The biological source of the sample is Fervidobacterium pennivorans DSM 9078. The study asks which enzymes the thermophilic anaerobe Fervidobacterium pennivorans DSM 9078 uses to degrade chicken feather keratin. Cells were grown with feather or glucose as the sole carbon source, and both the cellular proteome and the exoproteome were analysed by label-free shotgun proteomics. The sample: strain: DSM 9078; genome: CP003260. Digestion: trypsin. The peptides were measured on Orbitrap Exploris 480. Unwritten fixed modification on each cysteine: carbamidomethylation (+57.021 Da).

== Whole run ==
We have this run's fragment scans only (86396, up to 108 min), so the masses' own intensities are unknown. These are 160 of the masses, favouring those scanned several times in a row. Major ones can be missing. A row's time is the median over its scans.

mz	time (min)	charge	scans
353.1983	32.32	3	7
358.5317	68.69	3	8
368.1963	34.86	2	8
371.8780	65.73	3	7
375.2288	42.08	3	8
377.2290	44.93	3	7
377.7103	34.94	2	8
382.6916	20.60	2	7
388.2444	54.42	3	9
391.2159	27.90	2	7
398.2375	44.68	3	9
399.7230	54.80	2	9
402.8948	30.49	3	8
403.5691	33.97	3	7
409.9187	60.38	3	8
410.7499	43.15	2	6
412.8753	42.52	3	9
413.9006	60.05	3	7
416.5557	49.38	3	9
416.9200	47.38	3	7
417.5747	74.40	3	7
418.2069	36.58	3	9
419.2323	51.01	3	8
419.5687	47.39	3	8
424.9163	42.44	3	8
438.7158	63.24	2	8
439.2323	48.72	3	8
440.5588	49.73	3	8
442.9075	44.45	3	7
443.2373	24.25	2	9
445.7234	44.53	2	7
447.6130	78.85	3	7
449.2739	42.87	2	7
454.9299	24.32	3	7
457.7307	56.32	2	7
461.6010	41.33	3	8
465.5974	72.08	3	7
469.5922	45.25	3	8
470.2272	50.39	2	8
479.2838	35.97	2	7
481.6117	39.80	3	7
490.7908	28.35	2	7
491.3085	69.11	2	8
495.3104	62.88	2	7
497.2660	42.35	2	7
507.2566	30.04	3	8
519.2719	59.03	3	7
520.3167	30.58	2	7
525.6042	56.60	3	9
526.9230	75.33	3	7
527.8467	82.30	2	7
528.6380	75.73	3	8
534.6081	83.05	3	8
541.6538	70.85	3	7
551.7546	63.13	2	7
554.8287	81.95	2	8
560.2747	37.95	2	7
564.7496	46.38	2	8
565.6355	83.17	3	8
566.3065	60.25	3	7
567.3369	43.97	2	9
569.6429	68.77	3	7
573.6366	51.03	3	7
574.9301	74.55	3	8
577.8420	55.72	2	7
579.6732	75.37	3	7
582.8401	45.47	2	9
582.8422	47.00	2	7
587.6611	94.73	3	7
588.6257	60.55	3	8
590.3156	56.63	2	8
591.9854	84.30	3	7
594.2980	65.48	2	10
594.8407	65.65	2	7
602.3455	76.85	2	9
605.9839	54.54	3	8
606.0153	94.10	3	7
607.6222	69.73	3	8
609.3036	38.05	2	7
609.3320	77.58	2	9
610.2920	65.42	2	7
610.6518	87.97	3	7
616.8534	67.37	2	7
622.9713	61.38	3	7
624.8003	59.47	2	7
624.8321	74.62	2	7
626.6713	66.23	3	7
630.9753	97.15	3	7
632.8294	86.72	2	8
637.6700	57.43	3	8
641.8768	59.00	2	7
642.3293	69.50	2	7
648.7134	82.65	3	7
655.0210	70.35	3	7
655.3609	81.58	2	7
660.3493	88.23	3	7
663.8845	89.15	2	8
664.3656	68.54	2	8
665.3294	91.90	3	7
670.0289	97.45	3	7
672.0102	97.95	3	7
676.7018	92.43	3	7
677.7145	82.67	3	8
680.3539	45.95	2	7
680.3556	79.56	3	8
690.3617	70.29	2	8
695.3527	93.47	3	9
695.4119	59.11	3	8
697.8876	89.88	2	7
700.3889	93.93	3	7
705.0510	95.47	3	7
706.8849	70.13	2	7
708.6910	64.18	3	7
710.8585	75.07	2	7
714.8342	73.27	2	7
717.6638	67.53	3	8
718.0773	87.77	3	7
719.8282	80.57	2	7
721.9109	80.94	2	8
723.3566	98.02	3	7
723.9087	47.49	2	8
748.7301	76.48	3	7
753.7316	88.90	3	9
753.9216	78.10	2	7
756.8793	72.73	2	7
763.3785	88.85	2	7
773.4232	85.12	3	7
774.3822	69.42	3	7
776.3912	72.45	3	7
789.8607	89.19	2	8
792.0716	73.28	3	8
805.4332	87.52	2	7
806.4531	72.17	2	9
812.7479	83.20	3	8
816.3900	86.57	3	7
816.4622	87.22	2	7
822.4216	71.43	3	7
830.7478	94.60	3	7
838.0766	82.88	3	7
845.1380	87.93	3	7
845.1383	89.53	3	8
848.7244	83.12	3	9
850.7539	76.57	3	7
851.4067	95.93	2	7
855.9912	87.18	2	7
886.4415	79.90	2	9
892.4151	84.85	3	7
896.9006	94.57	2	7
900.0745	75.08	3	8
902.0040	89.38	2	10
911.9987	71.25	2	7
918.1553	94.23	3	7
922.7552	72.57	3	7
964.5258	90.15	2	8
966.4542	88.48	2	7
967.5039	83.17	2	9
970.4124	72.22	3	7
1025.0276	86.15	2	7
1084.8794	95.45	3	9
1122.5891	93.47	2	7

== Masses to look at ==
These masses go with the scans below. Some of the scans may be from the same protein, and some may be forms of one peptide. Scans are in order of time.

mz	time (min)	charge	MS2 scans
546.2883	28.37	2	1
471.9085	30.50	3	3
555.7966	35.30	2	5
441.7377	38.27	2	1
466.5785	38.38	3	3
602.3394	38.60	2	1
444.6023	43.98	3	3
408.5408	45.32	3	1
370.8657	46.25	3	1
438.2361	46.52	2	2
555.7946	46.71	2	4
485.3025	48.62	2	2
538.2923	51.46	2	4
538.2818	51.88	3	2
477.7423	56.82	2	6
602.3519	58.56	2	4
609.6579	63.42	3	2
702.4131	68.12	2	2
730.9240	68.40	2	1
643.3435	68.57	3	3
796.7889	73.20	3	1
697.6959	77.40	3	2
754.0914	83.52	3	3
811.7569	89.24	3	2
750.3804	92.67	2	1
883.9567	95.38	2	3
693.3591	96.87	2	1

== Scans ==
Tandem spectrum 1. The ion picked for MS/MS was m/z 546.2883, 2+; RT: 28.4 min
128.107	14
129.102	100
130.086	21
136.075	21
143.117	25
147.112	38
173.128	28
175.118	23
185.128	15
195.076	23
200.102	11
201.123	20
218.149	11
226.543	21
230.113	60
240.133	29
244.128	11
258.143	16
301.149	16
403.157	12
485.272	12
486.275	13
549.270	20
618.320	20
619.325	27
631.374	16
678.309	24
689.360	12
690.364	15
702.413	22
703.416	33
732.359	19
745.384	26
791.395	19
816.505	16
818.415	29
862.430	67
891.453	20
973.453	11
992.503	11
Fragment annotation: [(147.112, "y1"), (891.453, "y8"), (992.503, "y9"), (201.123, "b2"), (258.143, "b3"), (129.102, "y1-18"), (130.086, "y1-17"), (745.384, "y6-18"), (240.133, "b3-18"), (173.128, "a2"), (230.113, "internal-TGA")]
Potential peptides:
* VTGAW(ox)DVVTK, 35%
* none of these, 65%
From: Alcohol dehydrogenase, class IV (Ferpe_1767, H9UE77), if the peptide is right

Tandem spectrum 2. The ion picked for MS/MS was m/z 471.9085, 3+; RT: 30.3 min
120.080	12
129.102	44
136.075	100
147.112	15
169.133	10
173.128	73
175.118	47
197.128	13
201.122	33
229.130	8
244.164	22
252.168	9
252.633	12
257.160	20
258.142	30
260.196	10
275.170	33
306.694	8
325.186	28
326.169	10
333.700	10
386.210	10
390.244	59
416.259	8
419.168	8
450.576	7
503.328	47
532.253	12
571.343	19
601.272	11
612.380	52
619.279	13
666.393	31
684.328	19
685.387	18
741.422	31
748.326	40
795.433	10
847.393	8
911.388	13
Fragment annotation: [(175.118, "y1"), (390.244, "y3"), (503.328, "y4"), (252.168, "y4^2"), (666.393, "y5"), (333.700, "y5^2"), (795.433, "y6"), (419.168, "b3"), (532.253, "b4"), (619.279, "b5"), (748.326, "b6"), (911.388, "b7"), (325.186, "y5-17^2"), (601.272, "b5-18"), (684.328, "b6-64"), (847.393, "b7-64"), (450.576, "precursor-64^3"), (173.128, "internal-IS-28"), (201.122, "internal-IS"), (136.075, "imm. Y")]
Potential peptides:
* M(ox)RDISEYLSKR, 99%
From: Alcohol dehydrogenase, class IV (Ferpe_1767, H9UE77)

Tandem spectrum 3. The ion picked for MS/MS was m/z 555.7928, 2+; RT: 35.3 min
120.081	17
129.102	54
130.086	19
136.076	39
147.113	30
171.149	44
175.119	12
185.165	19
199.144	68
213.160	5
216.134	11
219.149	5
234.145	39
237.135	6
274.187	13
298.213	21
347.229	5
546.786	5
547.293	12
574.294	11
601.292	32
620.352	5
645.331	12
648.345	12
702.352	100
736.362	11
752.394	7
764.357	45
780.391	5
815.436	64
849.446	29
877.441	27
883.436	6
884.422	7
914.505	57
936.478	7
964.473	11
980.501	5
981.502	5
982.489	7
Fragment annotation: [(147.113, "y1"), (234.145, "y2"), (347.229, "y3"), (601.292, "b5"), (764.357, "b6"), (877.441, "b7"), (964.473, "b8"), (129.102, "y1-18"), (130.086, "y1-17"), (216.134, "y2-18"), (736.362, "a6"), (849.446, "a7"), (936.478, "a8"), (546.786, "precursor-18^2"), (136.076, "imm. Y")]
Potential peptides:
* RDISEYLSK, 99%
From: Alcohol dehydrogenase, class IV (Ferpe_1767, H9UE77)

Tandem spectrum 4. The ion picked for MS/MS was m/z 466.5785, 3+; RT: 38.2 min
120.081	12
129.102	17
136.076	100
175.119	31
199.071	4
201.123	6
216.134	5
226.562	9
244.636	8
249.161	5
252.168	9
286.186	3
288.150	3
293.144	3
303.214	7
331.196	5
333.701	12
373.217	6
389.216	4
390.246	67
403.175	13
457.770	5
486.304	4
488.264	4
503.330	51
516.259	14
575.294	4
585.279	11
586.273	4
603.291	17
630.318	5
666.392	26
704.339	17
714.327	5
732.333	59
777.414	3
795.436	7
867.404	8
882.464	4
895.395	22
Compared with scan 2, this peptide measures about 15.99 Da lighter. Shared peaks include scan 2's y1, y3, y4, y4^2, y5, y5^2 and y6. Shifted by that mass: scan 2's b3 to 403.175, b4 to 516.259, b5 to 603.291, b6 to 732.333, b7 to 895.395.
Fragment annotation: [(175.119, "y1"), (303.214, "y2"), (390.246, "y3"), (503.330, "y4"), (252.168, "y4^2"), (666.392, "y5"), (333.701, "y5^2"), (795.436, "y6"), (882.464, "y7"), (288.150, "b2"), (403.175, "b3"), (516.259, "b4"), (603.291, "b5"), (732.333, "b6"), (895.395, "b7"), (286.186, "y2-17"), (373.217, "y3-17"), (486.304, "y4-17"), (389.216, "y6-18^2"), (585.279, "b5-18"), (293.144, "b5-18^2"), (714.327, "b6-18"), (488.264, "a4"), (575.294, "a5"), (704.339, "a6"), (867.404, "a7"), (201.123, "internal-IS"), (216.134, "internal-SK"), (136.076, "imm. Y")]
Potential peptides:
* MRDISEYLSKR, 99%
From: Alcohol dehydrogenase, class IV (Ferpe_1767, H9UE77)

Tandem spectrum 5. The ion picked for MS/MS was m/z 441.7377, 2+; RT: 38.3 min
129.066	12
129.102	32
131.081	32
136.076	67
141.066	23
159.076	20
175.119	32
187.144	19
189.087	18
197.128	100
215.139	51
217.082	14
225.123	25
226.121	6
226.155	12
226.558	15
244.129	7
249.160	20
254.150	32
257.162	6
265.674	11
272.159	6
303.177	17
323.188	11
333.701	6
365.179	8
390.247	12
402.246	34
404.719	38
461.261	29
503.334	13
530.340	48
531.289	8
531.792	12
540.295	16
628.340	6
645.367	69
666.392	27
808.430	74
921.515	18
Against scan 4, this peptide measures about 515.25 Da lighter. Shared peaks include scan 4's y1, y3, y4, y5 and y5^2. Shifted by that mass: that scan's b6 to 217.082 (b2 here).
Fragment annotation: [(175.119, "y1"), (390.247, "y3"), (503.334, "y4"), (666.392, "y5"), (333.701, "y5^2"), (217.082, "b2"), (189.087, "a2"), (136.076, "imm. Y")]
Potential peptides:
* SEYLSKR, 60%
* none of these, 40%
From: Alcohol dehydrogenase, class IV (Ferpe_1767, H9UE77), if the peptide is right

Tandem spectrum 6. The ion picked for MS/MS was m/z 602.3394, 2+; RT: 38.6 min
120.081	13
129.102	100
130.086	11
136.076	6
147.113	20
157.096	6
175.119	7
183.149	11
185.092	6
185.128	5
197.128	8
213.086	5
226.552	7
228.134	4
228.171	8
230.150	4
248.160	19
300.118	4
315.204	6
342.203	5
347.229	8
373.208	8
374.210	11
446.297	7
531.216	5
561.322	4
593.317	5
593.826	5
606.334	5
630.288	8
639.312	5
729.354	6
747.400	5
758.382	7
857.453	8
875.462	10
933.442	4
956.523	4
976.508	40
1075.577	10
Fragment annotation: [(147.113, "y1"), (248.160, "y2"), (347.229, "y3"), (446.297, "y4"), (561.322, "y5"), (747.400, "y6"), (875.462, "y8"), (976.508, "y9"), (1075.577, "y10"), (228.171, "b2"), (758.382, "b7"), (857.453, "b8"), (956.523, "b9"), (129.102, "y1-18"), (130.086, "y1-17"), (230.150, "y2-18"), (593.826, "precursor-17^2")]
Potential peptides:
* KVTGAWDVVTK, 99%
From: Alcohol dehydrogenase, class IV (Ferpe_1767, H9UE77)

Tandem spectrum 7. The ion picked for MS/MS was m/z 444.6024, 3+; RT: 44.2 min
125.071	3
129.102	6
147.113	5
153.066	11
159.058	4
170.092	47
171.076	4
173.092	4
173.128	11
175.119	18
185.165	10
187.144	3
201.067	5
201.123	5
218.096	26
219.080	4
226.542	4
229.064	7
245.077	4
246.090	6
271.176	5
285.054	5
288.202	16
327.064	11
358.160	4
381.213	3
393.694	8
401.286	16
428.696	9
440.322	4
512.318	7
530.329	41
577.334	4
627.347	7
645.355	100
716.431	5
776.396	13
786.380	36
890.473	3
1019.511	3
Fragment annotation: [(147.113, "y1"), (381.213, "y3"), (577.334, "y5"), (440.322, "b4"), (129.102, "y1-18"), (776.396, "y7-17")]
Potential peptides:
* KVIVVTDPVAYK, 70%
* none of these, 30%
From: Alcohol dehydrogenase, class IV (Ferpe_1767, H9UE77), if the peptide is right

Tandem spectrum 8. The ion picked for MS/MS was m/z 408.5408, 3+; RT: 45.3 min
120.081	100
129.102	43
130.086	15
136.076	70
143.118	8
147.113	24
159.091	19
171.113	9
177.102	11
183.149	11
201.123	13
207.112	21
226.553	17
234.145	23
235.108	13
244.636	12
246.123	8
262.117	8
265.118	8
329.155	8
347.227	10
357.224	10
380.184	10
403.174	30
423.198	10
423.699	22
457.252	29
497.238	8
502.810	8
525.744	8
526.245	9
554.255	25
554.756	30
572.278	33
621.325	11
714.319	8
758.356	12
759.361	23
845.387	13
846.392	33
Fragment annotation: [(147.113, "y1"), (234.145, "y2"), (347.227, "y3"), (621.325, "y5"), (403.174, "b3"), (714.319, "b6"), (129.102, "y1-18"), (130.086, "y1-17"), (136.076, "imm. Y")]
Potential peptides:
* MRDISE(-h2o)YLSK, 45%
* MRDIS(-h2o)EYLSK, 40%
* none of these, 15%
From: Alcohol dehydrogenase, class IV (Ferpe_1767, H9UE77)

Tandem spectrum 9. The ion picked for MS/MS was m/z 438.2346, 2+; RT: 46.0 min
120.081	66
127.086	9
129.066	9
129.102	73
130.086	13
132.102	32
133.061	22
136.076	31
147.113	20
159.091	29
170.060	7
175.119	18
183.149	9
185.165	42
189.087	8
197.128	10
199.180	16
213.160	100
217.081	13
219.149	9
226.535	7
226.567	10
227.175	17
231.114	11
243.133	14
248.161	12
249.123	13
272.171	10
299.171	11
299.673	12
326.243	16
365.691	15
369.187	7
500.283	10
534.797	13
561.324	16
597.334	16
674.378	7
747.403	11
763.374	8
Compared with scan 6, the neutral mass is about 328.21 Da lighter. Recurring here: that scan's y1, y2, y5 and y6.
Fragment annotation: [(147.113, "y1"), (248.161, "y2"), (561.324, "y5"), (747.403, "y6"), (129.066, "b2"), (129.102, "y1-18"), (130.086, "y1-17"), (365.691, "y6-17^2"), (159.091, "imm. W")]
Potential peptides:
* GAWDVVTK, 95%
From: Alcohol dehydrogenase, class IV (Ferpe_1767, H9UE77)

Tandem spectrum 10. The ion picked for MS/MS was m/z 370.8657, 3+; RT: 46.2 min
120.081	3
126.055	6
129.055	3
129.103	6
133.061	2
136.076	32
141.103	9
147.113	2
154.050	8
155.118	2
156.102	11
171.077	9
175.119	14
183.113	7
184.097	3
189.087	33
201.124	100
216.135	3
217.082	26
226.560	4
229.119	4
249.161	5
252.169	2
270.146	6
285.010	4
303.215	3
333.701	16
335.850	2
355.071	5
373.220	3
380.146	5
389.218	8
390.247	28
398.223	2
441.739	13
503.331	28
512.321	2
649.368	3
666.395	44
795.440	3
Relative to scan 4, the neutral mass is about 287.14 Da lighter. Recurring here: scan 4's y1, y2, y3, y4, y4^2, y5, y5^2 and y6. Shifted by that mass: scan 4's b4 to 229.119 (b2 here).
Fragment annotation: [(175.119, "y1"), (303.215, "y2"), (390.247, "y3"), (503.331, "y4"), (252.169, "y4^2"), (666.395, "y5"), (333.701, "y5^2"), (795.440, "y6"), (398.223, "y6^2"), (441.739, "y7^2"), (229.119, "b2"), (373.220, "y3-17"), (649.368, "y5-17"), (389.218, "y6-18^2"), (201.124, "a2"), (189.087, "internal-SE-28"), (216.135, "internal-SK"), (217.082, "internal-SE"), (380.146, "internal-SEY"), (136.076, "imm. Y")]
Potential peptides:
* DISEYLSKR, 99%
From: Alcohol dehydrogenase, class IV (Ferpe_1767, H9UE77)

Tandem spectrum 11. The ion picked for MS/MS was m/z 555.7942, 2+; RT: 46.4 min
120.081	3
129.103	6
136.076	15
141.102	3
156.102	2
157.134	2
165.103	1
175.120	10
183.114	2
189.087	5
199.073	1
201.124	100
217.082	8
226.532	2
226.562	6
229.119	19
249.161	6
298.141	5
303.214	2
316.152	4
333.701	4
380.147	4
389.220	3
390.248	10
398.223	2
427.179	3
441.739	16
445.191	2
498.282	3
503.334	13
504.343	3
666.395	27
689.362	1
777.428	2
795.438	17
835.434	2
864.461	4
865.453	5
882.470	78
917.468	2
Same neutral mass as scan 10, in a different charge state and at about the same time. Shared peaks include that scan's y2, y3, y4, y5, y5^2, y6, y6^2 and y7^2.
Fragment annotation: [(175.120, "y1"), (303.214, "y2"), (390.248, "y3"), (503.334, "y4"), (666.395, "y5"), (333.701, "y5^2"), (795.438, "y6"), (398.223, "y6^2"), (882.470, "y7"), (441.739, "y7^2"), (498.282, "y8^2"), (229.119, "b2"), (316.152, "b3"), (445.191, "b4"), (777.428, "y6-18"), (389.220, "y6-18^2"), (864.461, "y7-18"), (298.141, "b3-18"), (427.179, "b4-18"), (201.124, "a2"), (189.087, "internal-SE-28"), (199.073, "internal-SE-18"), (217.082, "internal-SE"), (380.147, "internal-SEY"), (136.076, "imm. Y")]
Potential peptides:
* DISEYLSKR, 99%
From: Alcohol dehydrogenase, class IV (Ferpe_1767, H9UE77)

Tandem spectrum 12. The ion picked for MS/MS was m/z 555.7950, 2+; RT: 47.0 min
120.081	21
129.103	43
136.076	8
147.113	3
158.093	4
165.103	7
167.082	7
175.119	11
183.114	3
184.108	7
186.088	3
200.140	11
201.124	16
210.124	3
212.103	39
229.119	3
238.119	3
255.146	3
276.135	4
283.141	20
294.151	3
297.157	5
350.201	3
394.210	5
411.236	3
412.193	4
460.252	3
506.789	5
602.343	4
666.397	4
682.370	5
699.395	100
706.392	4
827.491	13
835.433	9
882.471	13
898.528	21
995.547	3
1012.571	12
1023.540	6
Same neutral mass as scan 10, at another charge. Shared peaks include scan 10's b2, y1 and y5.
Fragment annotation: [(175.119, "y1"), (666.397, "y5"), (882.471, "y7"), (995.547, "y8"), (229.119, "b2"), (158.093, "y1-17"), (201.124, "a2"), (136.076, "imm. Y")]
Potential peptides:
* DISEYLSKR, 90%
From: Alcohol dehydrogenase, class IV (Ferpe_1767, H9UE77)

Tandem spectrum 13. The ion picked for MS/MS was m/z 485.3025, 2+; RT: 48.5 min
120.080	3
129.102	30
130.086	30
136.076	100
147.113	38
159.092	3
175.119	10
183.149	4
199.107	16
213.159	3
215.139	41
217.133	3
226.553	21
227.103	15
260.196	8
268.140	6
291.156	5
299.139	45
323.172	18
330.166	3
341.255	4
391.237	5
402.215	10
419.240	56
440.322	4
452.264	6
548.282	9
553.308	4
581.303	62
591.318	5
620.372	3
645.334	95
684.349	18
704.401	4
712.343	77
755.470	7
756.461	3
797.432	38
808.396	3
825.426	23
Fragment annotation: [(215.139, "y2"), (330.166, "y3"), (341.255, "b3"), (440.322, "b4"), (755.470, "b7")]
Potential peptides:
* KVIVVTDPV, 65%
* none of these, 35%
From: Alcohol dehydrogenase, class IV (Ferpe_1767, H9UE77), if the peptide is right

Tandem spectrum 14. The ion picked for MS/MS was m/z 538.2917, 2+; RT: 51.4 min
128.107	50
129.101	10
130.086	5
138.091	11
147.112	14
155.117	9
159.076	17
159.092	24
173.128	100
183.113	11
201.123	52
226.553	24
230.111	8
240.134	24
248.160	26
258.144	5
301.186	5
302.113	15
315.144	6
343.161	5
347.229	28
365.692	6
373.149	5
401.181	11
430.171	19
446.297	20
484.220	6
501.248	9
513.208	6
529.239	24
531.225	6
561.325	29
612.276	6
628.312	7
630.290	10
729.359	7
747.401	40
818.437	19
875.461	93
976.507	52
Compared with scan 6, this peptide measures about 128.10 Da lighter. Recurring here: that scan's y1, y2, y3, y4, y5, y6, y8 and y9. Moved by the same mass: scan 6's b7 to 630.290 (b6 here), b8 to 729.359 (b7 here).
Fragment annotation: [(147.112, "y1"), (248.160, "y2"), (347.229, "y3"), (446.297, "y4"), (561.325, "y5"), (747.401, "y6"), (818.437, "y7"), (875.461, "y8"), (976.507, "y9"), (201.123, "b2"), (258.144, "b3"), (630.290, "b6"), (729.359, "b7"), (129.101, "y1-18"), (130.086, "y1-17"), (365.692, "y6-17^2"), (183.113, "b2-18"), (240.134, "b3-18"), (612.276, "b6-18"), (173.128, "a2"), (159.076, "internal-TG"), (230.111, "internal-TGA"), (302.113, "internal-WD"), (315.144, "internal-GAW"), (373.149, "internal-AWD"), (401.181, "internal-WDV"), (430.171, "internal-GAWD"), (159.092, "imm. W")]
Potential peptides:
* VTGAWDVVTK, 99%
From: Alcohol dehydrogenase, class IV (Ferpe_1767, H9UE77)

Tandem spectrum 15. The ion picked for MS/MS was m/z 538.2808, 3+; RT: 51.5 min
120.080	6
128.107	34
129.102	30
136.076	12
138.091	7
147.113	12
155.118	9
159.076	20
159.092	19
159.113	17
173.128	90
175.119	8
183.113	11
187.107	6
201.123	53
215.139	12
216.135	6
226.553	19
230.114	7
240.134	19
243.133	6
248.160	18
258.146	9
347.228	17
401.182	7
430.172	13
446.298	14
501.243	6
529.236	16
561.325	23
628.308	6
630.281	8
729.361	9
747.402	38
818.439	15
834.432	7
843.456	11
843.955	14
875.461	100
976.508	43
Fragment annotation: [(175.119, "y1"), (561.325, "y5"), (159.076, "a2")]
Potential peptides:
* DALNHITEASTTLAR, 35%
* none of these, 65%
From: Alcohol dehydrogenase, class IV (Ferpe_1767, H9UE77), if the peptide is right

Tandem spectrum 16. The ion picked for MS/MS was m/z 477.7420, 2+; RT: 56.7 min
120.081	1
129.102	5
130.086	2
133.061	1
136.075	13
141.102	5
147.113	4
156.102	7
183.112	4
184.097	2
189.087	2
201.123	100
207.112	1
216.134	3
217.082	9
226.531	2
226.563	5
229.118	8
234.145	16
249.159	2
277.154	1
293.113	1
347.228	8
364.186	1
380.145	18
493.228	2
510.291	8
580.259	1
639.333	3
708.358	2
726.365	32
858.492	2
Relative to scan 3, this peptide measures about 156.10 Da lighter. Recurring here: scan 3's y1, y2 and y3.
Fragment annotation: [(147.113, "y1"), (234.145, "y2"), (347.228, "y3"), (510.291, "y4"), (639.333, "y5"), (726.365, "y6"), (229.118, "b2"), (129.102, "y1-18"), (130.086, "y1-17"), (216.134, "y2-18"), (708.358, "y6-18"), (201.123, "a2"), (189.087, "internal-SE-28"), (217.082, "internal-SE"), (249.159, "internal-YL-28"), (277.154, "internal-YL"), (293.113, "internal-EY"), (364.186, "internal-YLS"), (380.145, "internal-SEY"), (493.228, "internal-ISEY"), (136.075, "imm. Y")]
Potential peptides:
* DISEYLSK, 99%
From: Alcohol dehydrogenase, class IV (Ferpe_1767, H9UE77)

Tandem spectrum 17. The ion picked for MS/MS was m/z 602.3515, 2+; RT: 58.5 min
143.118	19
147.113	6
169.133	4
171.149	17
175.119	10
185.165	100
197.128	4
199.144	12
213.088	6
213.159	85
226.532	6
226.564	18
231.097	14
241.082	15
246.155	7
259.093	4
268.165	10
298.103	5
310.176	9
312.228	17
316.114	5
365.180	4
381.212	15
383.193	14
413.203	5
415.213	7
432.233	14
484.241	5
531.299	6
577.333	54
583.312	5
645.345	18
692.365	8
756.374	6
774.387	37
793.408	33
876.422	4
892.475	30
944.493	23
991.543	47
Fragment annotation: [(147.113, "y1"), (310.176, "y2"), (381.212, "y3"), (577.333, "y5"), (692.365, "y6"), (793.408, "y7"), (892.475, "y8"), (991.543, "y9"), (213.159, "b2"), (312.228, "b3"), (185.165, "a2"), (169.133, "internal-PV-28"), (171.149, "internal-VV-28"), (197.128, "internal-PV"), (199.144, "internal-VV"), (213.088, "internal-DP"), (268.165, "internal-PVA"), (383.193, "internal-DPVA"), (413.203, "internal-VTDP")]
Potential peptides:
* VIVVTDPVAYK, 99%
From: Alcohol dehydrogenase, class IV (Ferpe_1767, H9UE77)
Likely interfering peptide: EEGIENVWAR (2+), giving y1 175.119, y2 246.155, b2 259.093, b3 316.114, y3 432.233, y4 531.299, y5 645.345, y6 774.387, y8 944.493

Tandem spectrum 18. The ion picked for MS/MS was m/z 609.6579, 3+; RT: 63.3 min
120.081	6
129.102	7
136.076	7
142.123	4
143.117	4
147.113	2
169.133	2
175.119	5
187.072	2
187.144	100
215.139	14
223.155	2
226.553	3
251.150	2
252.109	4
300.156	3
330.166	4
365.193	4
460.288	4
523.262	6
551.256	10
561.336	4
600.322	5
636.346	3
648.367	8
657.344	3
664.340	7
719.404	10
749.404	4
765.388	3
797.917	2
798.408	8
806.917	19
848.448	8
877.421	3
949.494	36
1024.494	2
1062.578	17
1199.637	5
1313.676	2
Fragment annotation: [(175.119, "y1"), (460.288, "y4"), (561.336, "y5"), (648.367, "y6"), (719.404, "y7"), (848.448, "y8"), (949.494, "y9"), (1062.578, "y10"), (1199.637, "y11"), (600.322, "y11^2"), (1313.676, "y12"), (657.344, "y12^2"), (749.404, "y14^2"), (806.917, "y15^2"), (215.139, "b2"), (330.166, "b3"), (765.388, "b7"), (797.917, "y15-18^2"), (798.408, "y15-17^2"), (187.144, "a2"), (187.072, "internal-DA"), (223.155, "internal-HI-28"), (251.150, "internal-HI"), (252.109, "internal-NH"), (300.156, "internal-IDA"), (365.193, "internal-LNH")]
Potential peptides:
* TIDALNHITEASTTLAR, 99%
From: Alcohol dehydrogenase, class IV (Ferpe_1767, H9UE77)

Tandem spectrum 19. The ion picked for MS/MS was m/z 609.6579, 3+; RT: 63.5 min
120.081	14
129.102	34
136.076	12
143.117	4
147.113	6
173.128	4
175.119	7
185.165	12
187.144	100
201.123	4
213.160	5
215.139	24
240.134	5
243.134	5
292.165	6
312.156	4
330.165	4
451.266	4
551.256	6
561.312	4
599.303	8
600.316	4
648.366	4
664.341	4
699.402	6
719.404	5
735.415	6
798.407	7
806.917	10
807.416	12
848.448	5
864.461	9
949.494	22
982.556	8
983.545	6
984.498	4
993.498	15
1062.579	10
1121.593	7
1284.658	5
The same precursor as scan 18 and at about the same time. Shared peaks include scan 18's y1, y6, y7, y8, y9, y10, y11^2 and y15^2.
Fragment annotation: [(175.119, "y1"), (648.366, "y6"), (719.404, "y7"), (848.448, "y8"), (949.494, "y9"), (1062.579, "y10"), (600.316, "y11^2"), (806.917, "y15^2"), (215.139, "b2"), (330.165, "b3"), (798.407, "y15-17^2"), (312.156, "b3-18"), (187.144, "a2"), (807.416, "y15^2 13C")]
Potential peptides:
* TIDALNHITEASTTLAR, 99%
From: Alcohol dehydrogenase, class IV (Ferpe_1767, H9UE77)

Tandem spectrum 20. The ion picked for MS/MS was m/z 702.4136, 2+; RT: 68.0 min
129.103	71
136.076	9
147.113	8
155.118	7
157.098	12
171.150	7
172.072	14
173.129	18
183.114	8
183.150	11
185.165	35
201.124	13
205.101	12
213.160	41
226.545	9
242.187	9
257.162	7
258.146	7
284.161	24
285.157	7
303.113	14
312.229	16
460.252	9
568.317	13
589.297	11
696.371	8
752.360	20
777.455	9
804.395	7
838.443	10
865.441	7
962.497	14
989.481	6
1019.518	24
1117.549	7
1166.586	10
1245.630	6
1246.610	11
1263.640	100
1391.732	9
Against scan 17, this peptide measures about 200.12 Da heavier. Recurring here: that scan's b2 and b3. Moved by the same mass: scan 17's y5 to 777.455 (y7 here).
Fragment annotation: [(777.455, "y7"), (213.160, "b2"), (312.229, "b3"), (201.124, "y2-18"), (185.165, "a2"), (136.076, "imm. Y")]
Potential peptides:
* VIVVTDPVAYKVT, 50%
* none of these, 50%
From: Alcohol dehydrogenase, class IV (Ferpe_1767, H9UE77), if the peptide is right

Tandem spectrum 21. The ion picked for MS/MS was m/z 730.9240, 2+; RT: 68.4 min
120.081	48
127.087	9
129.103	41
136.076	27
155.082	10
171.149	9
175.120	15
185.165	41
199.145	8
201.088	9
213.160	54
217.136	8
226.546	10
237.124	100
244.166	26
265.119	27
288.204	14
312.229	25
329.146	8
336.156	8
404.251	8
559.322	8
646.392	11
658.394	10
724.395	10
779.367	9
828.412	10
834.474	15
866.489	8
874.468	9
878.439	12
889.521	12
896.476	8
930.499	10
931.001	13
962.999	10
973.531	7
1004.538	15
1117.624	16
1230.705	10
Compared with scan 17, this peptide measures about 257.14 Da heavier. Recurring here: scan 17's b2 and b3. Moved by the same mass: scan 17's y1 to 404.251 (y4 here), y5 to 834.474 (y8 here).
Fragment annotation: [(404.251, "y4"), (834.474, "y8"), (213.160, "b2"), (312.229, "b3"), (185.165, "a2"), (559.322, "internal-PVAYK"), (658.394, "internal-PVAYKV"), (136.076, "imm. Y")]
Potential peptides:
* VIVVTDPVAYKVTG, 60%
* none of these, 40%
From: Alcohol dehydrogenase, class IV (Ferpe_1767, H9UE77), if the peptide is right

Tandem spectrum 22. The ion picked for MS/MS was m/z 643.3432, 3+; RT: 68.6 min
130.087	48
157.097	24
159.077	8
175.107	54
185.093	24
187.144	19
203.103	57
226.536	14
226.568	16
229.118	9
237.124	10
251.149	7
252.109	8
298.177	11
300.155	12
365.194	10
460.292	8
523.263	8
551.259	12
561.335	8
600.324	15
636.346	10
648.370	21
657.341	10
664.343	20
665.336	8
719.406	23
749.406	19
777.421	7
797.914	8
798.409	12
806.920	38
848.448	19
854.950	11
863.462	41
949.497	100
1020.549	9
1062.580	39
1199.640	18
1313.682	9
Compared with scan 18, this peptide measures about 101.06 Da heavier. Recurring here: that scan's y9, y10, y11, y11^2, y12, y12^2, y14^2 and y15^2.
Fragment annotation: [(460.292, "y4"), (561.335, "y5"), (648.370, "y6"), (719.406, "y7"), (848.448, "y8"), (949.497, "y9"), (1062.580, "y10"), (1199.640, "y11"), (600.324, "y11^2"), (1313.682, "y12"), (657.341, "y12^2"), (749.406, "y14^2"), (806.920, "y15^2"), (863.462, "y16^2"), (203.103, "b2"), (797.914, "y15-18^2"), (798.409, "y15-17^2"), (854.950, "y16-17^2"), (185.093, "b2-18"), (298.177, "b3-18"), (175.107, "a2"), (159.077, "internal-AS"), (229.118, "internal-ID"), (251.149, "internal-HI"), (252.109, "internal-NH"), (300.155, "internal-IDA"), (365.194, "internal-LNH")]
Potential peptides:
* TTIDALNHITEASTTLAR, 99%
From: Alcohol dehydrogenase, class IV (Ferpe_1767, H9UE77)

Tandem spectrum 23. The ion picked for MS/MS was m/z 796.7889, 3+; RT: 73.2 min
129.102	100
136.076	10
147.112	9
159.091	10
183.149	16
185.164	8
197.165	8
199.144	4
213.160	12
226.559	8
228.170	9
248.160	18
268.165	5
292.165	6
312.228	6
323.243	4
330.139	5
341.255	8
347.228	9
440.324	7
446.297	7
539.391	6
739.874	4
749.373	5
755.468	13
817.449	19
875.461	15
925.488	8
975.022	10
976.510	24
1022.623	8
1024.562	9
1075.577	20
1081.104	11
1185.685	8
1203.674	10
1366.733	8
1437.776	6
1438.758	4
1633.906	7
Against scan 6, this peptide measures about 1184.68 Da heavier. The peaks in common include that scan's b2, y1, y2, y3, y4, y8, y9 and y10.
Fragment annotation: [(147.112, "y1"), (248.160, "y2"), (347.228, "y3"), (446.297, "y4"), (875.461, "y8"), (976.510, "y9"), (1075.577, "y10"), (1203.674, "y11"), (1366.733, "y12"), (1437.776, "y13"), (1633.906, "y15"), (817.449, "y15^2"), (925.488, "y17^2"), (975.022, "y18^2"), (1024.562, "y19^2"), (1081.104, "y20^2"), (228.170, "b2"), (341.255, "b3"), (440.324, "b4"), (539.391, "b5"), (755.468, "b7"), (1022.623, "b10"), (1185.685, "b11"), (129.102, "y1-18"), (323.243, "b3-18"), (185.164, "internal-VI-28"), (199.144, "internal-VV"), (213.160, "internal-VI"), (268.165, "internal-PVA"), (292.165, "internal-YK"), (312.228, "internal-VIV"), (136.076, "imm. Y"), (159.091, "imm. W")]
Potential peptides:
* KVIVVTDPVAYKVTGAWDVVTK, 99%
From: Alcohol dehydrogenase, class IV (Ferpe_1767, H9UE77)

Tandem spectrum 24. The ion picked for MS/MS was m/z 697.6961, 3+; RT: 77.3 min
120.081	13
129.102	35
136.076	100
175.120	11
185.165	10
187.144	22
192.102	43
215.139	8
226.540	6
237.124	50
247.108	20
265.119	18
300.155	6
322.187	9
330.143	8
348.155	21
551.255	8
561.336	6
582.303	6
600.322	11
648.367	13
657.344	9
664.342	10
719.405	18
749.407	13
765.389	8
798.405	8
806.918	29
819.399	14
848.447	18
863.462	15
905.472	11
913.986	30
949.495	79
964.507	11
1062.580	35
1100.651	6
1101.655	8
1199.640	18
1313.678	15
Compared with scan 22, this peptide measures about 163.06 Da heavier. Recurring here: scan 22's y10, y11, y11^2, y12, y12^2, y14^2, y15^2 and y16^2.
Fragment annotation: [(175.120, "y1"), (561.336, "y5"), (648.367, "y6"), (719.405, "y7"), (848.447, "y8"), (949.495, "y9"), (1062.580, "y10"), (1199.640, "y11"), (600.322, "y11^2"), (1313.678, "y12"), (657.344, "y12^2"), (749.407, "y14^2"), (806.918, "y15^2"), (863.462, "y16^2"), (913.986, "y17^2"), (964.507, "y18^2"), (265.119, "b2"), (798.405, "y15-17^2"), (905.472, "y17-17^2"), (247.108, "b2-18"), (348.155, "b3-18"), (237.124, "a2"), (187.144, "internal-TI-28"), (215.139, "internal-TI"), (300.155, "internal-IDA"), (136.076, "imm. Y")]
Potential peptides:
* YTTIDALNHITEASTTLAR, 99%
From: Alcohol dehydrogenase, class IV (Ferpe_1767, H9UE77)

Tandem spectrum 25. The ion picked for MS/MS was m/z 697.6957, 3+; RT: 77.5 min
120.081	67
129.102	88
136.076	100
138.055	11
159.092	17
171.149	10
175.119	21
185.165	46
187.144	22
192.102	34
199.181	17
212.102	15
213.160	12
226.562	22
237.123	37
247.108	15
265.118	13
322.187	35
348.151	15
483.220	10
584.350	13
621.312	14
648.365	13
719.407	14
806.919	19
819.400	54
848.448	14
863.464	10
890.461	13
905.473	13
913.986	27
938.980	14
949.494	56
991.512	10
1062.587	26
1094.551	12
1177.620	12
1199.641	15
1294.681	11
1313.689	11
The same precursor as scan 24 and at about the same time. Recurring here: scan 24's y8, y9, y10, y11, y12, y15^2, y16^2 and y17^2.
Fragment annotation: [(175.119, "y1"), (648.365, "y6"), (719.407, "y7"), (848.448, "y8"), (949.494, "y9"), (1062.587, "y10"), (1199.641, "y11"), (1313.689, "y12"), (806.919, "y15^2"), (863.464, "y16^2"), (913.986, "y17^2"), (265.118, "b2"), (905.473, "y17-17^2"), (247.108, "b2-18"), (237.123, "a2"), (136.076, "imm. Y")]
Potential peptides:
* YTTIDALNHITEASTTLAR, 99%
From: Alcohol dehydrogenase, class IV (Ferpe_1767, H9UE77)

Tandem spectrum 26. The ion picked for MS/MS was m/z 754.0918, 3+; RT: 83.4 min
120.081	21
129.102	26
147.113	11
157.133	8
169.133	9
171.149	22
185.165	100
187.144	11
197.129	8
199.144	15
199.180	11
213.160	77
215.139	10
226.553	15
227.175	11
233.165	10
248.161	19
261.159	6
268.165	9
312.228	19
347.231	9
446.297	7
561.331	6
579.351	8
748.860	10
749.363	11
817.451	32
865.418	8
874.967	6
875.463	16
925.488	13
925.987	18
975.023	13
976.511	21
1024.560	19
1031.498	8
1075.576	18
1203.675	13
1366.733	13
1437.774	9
Relative to scan 23, this peptide measures about 128.09 Da lighter. Shared peaks include that scan's y10, y11, y12, y13, y15^2, y17^2, y18^2 and y19^2. Shifted by that mass: scan 23's b3 to 213.160 (b2 here), b4 to 312.228 (b3 here).
Fragment annotation: [(147.113, "y1"), (248.161, "y2"), (347.231, "y3"), (446.297, "y4"), (875.463, "y8"), (976.511, "y9"), (1075.576, "y10"), (1203.675, "y11"), (1366.733, "y12"), (1437.774, "y13"), (817.451, "y15^2"), (874.967, "y16^2"), (925.488, "y17^2"), (975.023, "y18^2"), (1024.560, "y19^2"), (213.160, "b2"), (312.228, "b3"), (129.102, "y1-18"), (215.139, "y4-17^2"), (185.165, "a2"), (169.133, "internal-PV-28"), (171.149, "internal-VV-28"), (197.129, "internal-PV"), (199.144, "internal-VV"), (268.165, "internal-PVA"), (925.987, "y17^2 13C")]
Potential peptides:
* VIVVTDPVAYKVTGAWDVVTK, 99%
From: Alcohol dehydrogenase, class IV (Ferpe_1767, H9UE77)

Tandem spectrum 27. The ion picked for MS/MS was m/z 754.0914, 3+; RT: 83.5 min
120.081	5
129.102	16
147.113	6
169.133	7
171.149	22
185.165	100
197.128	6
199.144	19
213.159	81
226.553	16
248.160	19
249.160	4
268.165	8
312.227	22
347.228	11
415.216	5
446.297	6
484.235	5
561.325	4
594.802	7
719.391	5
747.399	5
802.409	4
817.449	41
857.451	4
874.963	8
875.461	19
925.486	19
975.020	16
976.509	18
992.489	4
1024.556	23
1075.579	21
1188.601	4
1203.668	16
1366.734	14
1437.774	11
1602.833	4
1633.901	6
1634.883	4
The same precursor as scan 26 and at about the same time. The peaks in common include that scan's y11, y12, y13, y15^2, y16^2, y17^2, y18^2 and y19^2.
Fragment annotation: [(147.113, "y1"), (248.160, "y2"), (347.228, "y3"), (446.297, "y4"), (561.325, "y5"), (747.399, "y6"), (875.461, "y8"), (976.509, "y9"), (1075.579, "y10"), (1203.668, "y11"), (1366.734, "y12"), (1437.774, "y13"), (719.391, "y13^2"), (1633.901, "y15"), (817.449, "y15^2"), (874.963, "y16^2"), (925.486, "y17^2"), (975.020, "y18^2"), (1024.556, "y19^2"), (213.159, "b2"), (312.227, "b3"), (129.102, "y1-18"), (857.451, "y8-18"), (185.165, "a2"), (169.133, "internal-PV-28"), (171.149, "internal-VV-28"), (197.128, "internal-PV"), (199.144, "internal-VV"), (268.165, "internal-PVA"), (415.216, "internal-VVTD")]
Potential peptides:
* VIVVTDPVAYKVTGAWDVVTK, 99%
From: Alcohol dehydrogenase, class IV (Ferpe_1767, H9UE77)

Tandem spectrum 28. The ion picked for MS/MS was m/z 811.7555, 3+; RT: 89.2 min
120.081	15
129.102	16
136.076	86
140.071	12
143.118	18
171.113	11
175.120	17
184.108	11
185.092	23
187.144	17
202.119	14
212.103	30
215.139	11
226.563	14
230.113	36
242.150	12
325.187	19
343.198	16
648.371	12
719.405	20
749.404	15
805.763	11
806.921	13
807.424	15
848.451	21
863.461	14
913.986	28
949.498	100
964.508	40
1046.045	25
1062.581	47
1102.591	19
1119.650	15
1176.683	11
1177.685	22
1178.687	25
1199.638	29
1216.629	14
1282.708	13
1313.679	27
Compared with scan 24, the neutral mass is about 342.18 Da heavier. Shared peaks include scan 24's y10, y11, y12, y14^2, y15^2, y16^2, y17^2 and y18^2.
Fragment annotation: [(175.120, "y1"), (648.371, "y6"), (719.405, "y7"), (848.451, "y8"), (949.498, "y9"), (1062.581, "y10"), (1199.638, "y11"), (1313.679, "y12"), (749.404, "y14^2"), (806.921, "y15^2"), (863.461, "y16^2"), (913.986, "y17^2"), (964.508, "y18^2"), (1046.045, "y19^2"), (1102.591, "y20^2"), (230.113, "b2"), (343.198, "b3"), (212.103, "b2-18"), (325.187, "b3-18"), (1216.629, "b11-18"), (202.119, "a2"), (805.763, "precursor-18^3"), (187.144, "internal-TL-28"), (215.139, "internal-TL"), (136.076, "imm. Y"), (807.424, "y15^2 13C")]
Potential peptides:
* QTLYTTIDALNHITEASTTLAR, 99%
From: Alcohol dehydrogenase, class IV (Ferpe_1767, H9UE77)

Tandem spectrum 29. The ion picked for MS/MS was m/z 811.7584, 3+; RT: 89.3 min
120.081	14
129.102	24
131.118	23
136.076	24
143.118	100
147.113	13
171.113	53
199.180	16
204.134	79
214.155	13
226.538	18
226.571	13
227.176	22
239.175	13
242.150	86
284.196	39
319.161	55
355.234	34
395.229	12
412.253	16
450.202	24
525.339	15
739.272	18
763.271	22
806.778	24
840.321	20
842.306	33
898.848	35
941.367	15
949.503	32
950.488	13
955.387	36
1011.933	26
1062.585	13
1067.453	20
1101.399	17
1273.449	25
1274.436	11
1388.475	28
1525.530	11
Fragment annotation: [(949.503, "y9"), (1062.585, "y10"), (136.076, "imm. Y")]
Potential peptides:
* QTLYTTIDALNHITEASTTLAR, 60%
* none of these, 40%
From: Alcohol dehydrogenase, class IV (Ferpe_1767, H9UE77), if the peptide is right

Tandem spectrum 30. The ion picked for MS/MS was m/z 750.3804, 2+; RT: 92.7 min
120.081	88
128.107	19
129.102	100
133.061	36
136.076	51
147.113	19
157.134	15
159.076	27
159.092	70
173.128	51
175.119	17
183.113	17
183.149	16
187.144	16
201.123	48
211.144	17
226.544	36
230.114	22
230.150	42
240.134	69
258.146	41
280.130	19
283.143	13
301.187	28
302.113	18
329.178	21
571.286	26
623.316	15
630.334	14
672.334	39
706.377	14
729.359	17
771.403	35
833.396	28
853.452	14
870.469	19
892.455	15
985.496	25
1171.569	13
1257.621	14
Relative to scan 14, this peptide measures about 424.18 Da heavier. Shared peaks include scan 14's b2, b3 and b7. Shifted by that mass: scan 14's y1 to 571.286 (y4 here), y2 to 672.334 (y5 here), y3 to 771.403 (y6 here), y4 to 870.469 (y7 here), y5 to 985.496 (y8 here).
Fragment annotation: [(133.061, "y1"), (280.130, "y2"), (571.286, "y4"), (672.334, "y5"), (771.403, "y6"), (870.469, "y7"), (985.496, "y8"), (1171.569, "y9"), (201.123, "b2"), (258.146, "b3"), (329.178, "b4"), (729.359, "b7"), (853.452, "y7-17"), (183.113, "b2-18"), (240.134, "b3-18"), (173.128, "a2"), (230.150, "a3"), (301.187, "a4"), (159.076, "internal-TG"), (230.114, "internal-TGA"), (302.113, "internal-WD"), (120.081, "imm. F"), (136.076, "imm. Y"), (159.092, "imm. W")]
Potential peptides:
* VTGAWDVVTKYFN, 99%
From: Alcohol dehydrogenase, class IV (Ferpe_1767, H9UE77)

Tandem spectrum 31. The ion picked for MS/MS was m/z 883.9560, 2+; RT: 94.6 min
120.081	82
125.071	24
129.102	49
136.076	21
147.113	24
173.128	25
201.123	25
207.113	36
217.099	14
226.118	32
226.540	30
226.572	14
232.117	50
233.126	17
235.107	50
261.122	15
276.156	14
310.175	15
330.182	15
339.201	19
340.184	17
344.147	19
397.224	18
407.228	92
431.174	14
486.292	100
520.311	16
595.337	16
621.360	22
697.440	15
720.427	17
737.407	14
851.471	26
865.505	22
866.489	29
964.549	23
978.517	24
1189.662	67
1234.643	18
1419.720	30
Fragment annotation: [(147.113, "y1"), (310.175, "y2"), (407.228, "y3"), (520.311, "y4"), (621.360, "y5"), (720.427, "y6"), (851.471, "y7"), (964.549, "y8"), (1189.662, "y10"), (595.337, "y10^2"), (1419.720, "y12"), (235.107, "b2"), (129.102, "y1-18"), (217.099, "b2-18"), (330.182, "b3-18"), (207.113, "a2"), (173.128, "internal-SI-28"), (201.123, "internal-SI"), (226.118, "internal-PQ"), (233.126, "internal-PY-28"), (261.122, "internal-PY"), (339.201, "internal-PQL"), (344.147, "internal-IDD"), (431.174, "internal-SIDD"), (120.081, "imm. F"), (136.076, "imm. Y")]
Potential peptides:
* FSIDDPQLMVTLPYK, 99%
From: Alcohol dehydrogenase, class IV (Ferpe_1767, H9UE77)

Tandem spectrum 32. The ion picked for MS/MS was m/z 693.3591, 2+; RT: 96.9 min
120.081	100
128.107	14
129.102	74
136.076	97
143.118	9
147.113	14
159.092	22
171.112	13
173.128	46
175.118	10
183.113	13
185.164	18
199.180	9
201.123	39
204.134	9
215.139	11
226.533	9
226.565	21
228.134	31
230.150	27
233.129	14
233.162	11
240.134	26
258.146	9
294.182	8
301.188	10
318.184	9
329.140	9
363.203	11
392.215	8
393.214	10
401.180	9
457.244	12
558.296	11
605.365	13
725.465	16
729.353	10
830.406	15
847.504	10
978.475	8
Against scan 30, this peptide measures about 114.04 Da lighter. Shared peaks include that scan's b2, b3 and b7. Moved by the same mass: scan 30's y4 to 457.244 (y3 here), y5 to 558.296 (y4 here).
Fragment annotation: [(457.244, "y3"), (558.296, "y4"), (201.123, "b2"), (258.146, "b3"), (729.353, "b7"), (183.113, "b2-18"), (240.134, "b3-18"), (173.128, "a2"), (230.150, "a3"), (393.214, "internal-TKY"), (401.180, "internal-WDV"), (120.081, "imm. F"), (136.076, "imm. Y"), (159.092, "imm. W")]
Potential peptides:
* VTGAWDVVTKYF, 75%
* none of these, 25%
From: Alcohol dehydrogenase, class IV (Ferpe_1767, H9UE77), if the peptide is right

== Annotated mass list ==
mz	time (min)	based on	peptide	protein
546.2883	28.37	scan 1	VTGAW(ox)DVVTK (only a guess)	Alcohol dehydrogenase, class IV (H9UE77), if the peptide is right
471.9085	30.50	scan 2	M(ox)RDISEYLSKR	Alcohol dehydrogenase, class IV (H9UE77)
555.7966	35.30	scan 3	RDISEYLSK	Alcohol dehydrogenase, class IV (H9UE77)
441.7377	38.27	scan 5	SEYLSKR (uncertain)	Alcohol dehydrogenase, class IV (H9UE77), if the peptide is right
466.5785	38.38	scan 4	MRDISEYLSKR	Alcohol dehydrogenase, class IV (H9UE77)
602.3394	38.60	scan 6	KVTGAWDVVTK	Alcohol dehydrogenase, class IV (H9UE77)
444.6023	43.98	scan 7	KVIVVTDPVAYK (uncertain)	Alcohol dehydrogenase, class IV (H9UE77), if the peptide is right
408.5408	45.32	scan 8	MRDISE(-h2o)YLSK (site uncertain)	Alcohol dehydrogenase, class IV (H9UE77)
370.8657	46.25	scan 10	DISEYLSKR	Alcohol dehydrogenase, class IV (H9UE77)
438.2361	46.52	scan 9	GAWDVVTK	Alcohol dehydrogenase, class IV (H9UE77)
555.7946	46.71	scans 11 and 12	DISEYLSKR	Alcohol dehydrogenase, class IV (H9UE77)
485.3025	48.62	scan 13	KVIVVTDPV (uncertain)	Alcohol dehydrogenase, class IV (H9UE77), if the peptide is right
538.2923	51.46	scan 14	VTGAWDVVTK	Alcohol dehydrogenase, class IV (H9UE77)
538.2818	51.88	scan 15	DALNHITEASTTLAR (only a guess)	Alcohol dehydrogenase, class IV (H9UE77), if the peptide is right
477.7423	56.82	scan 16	DISEYLSK	Alcohol dehydrogenase, class IV (H9UE77)
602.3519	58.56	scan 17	VIVVTDPVAYK	Alcohol dehydrogenase, class IV (H9UE77)
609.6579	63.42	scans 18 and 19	TIDALNHITEASTTLAR	Alcohol dehydrogenase, class IV (H9UE77)
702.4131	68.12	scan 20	VIVVTDPVAYKVT (uncertain)	Alcohol dehydrogenase, class IV (H9UE77), if the peptide is right
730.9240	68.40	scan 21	VIVVTDPVAYKVTG (uncertain)	Alcohol dehydrogenase, class IV (H9UE77), if the peptide is right
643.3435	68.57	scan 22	TTIDALNHITEASTTLAR	Alcohol dehydrogenase, class IV (H9UE77)
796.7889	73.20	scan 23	KVIVVTDPVAYKVTGAWDVVTK	Alcohol dehydrogenase, class IV (H9UE77)
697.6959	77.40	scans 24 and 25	YTTIDALNHITEASTTLAR	Alcohol dehydrogenase, class IV (H9UE77)
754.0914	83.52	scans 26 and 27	VIVVTDPVAYKVTGAWDVVTK	Alcohol dehydrogenase, class IV (H9UE77)
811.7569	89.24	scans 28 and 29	QTLYTTIDALNHITEASTTLAR	Alcohol dehydrogenase, class IV (H9UE77)
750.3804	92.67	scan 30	VTGAWDVVTKYFN	Alcohol dehydrogenase, class IV (H9UE77)
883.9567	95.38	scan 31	FSIDDPQLMVTLPYK	Alcohol dehydrogenase, class IV (H9UE77)
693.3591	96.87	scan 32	VTGAWDVVTKYF (uncertain)	Alcohol dehydrogenase, class IV (H9UE77), if the peptide is right

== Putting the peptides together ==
- Scans 2, 3, 4, 6, 8, 9, 10, 11, 12, 14, 16, 17, 18, 19, 22, 23, 24, 25, 26, 27, 28, 30 and 31: 17 peptides of Alcohol dehydrogenase, class IV (Ferpe_1767, H9UE77). These scans cover residues 30-40, 44-68 and 185-221 of its 402 residues. Scans 1, 5, 7, 13, 15, 20, 21, 29 and 32 may belong here too.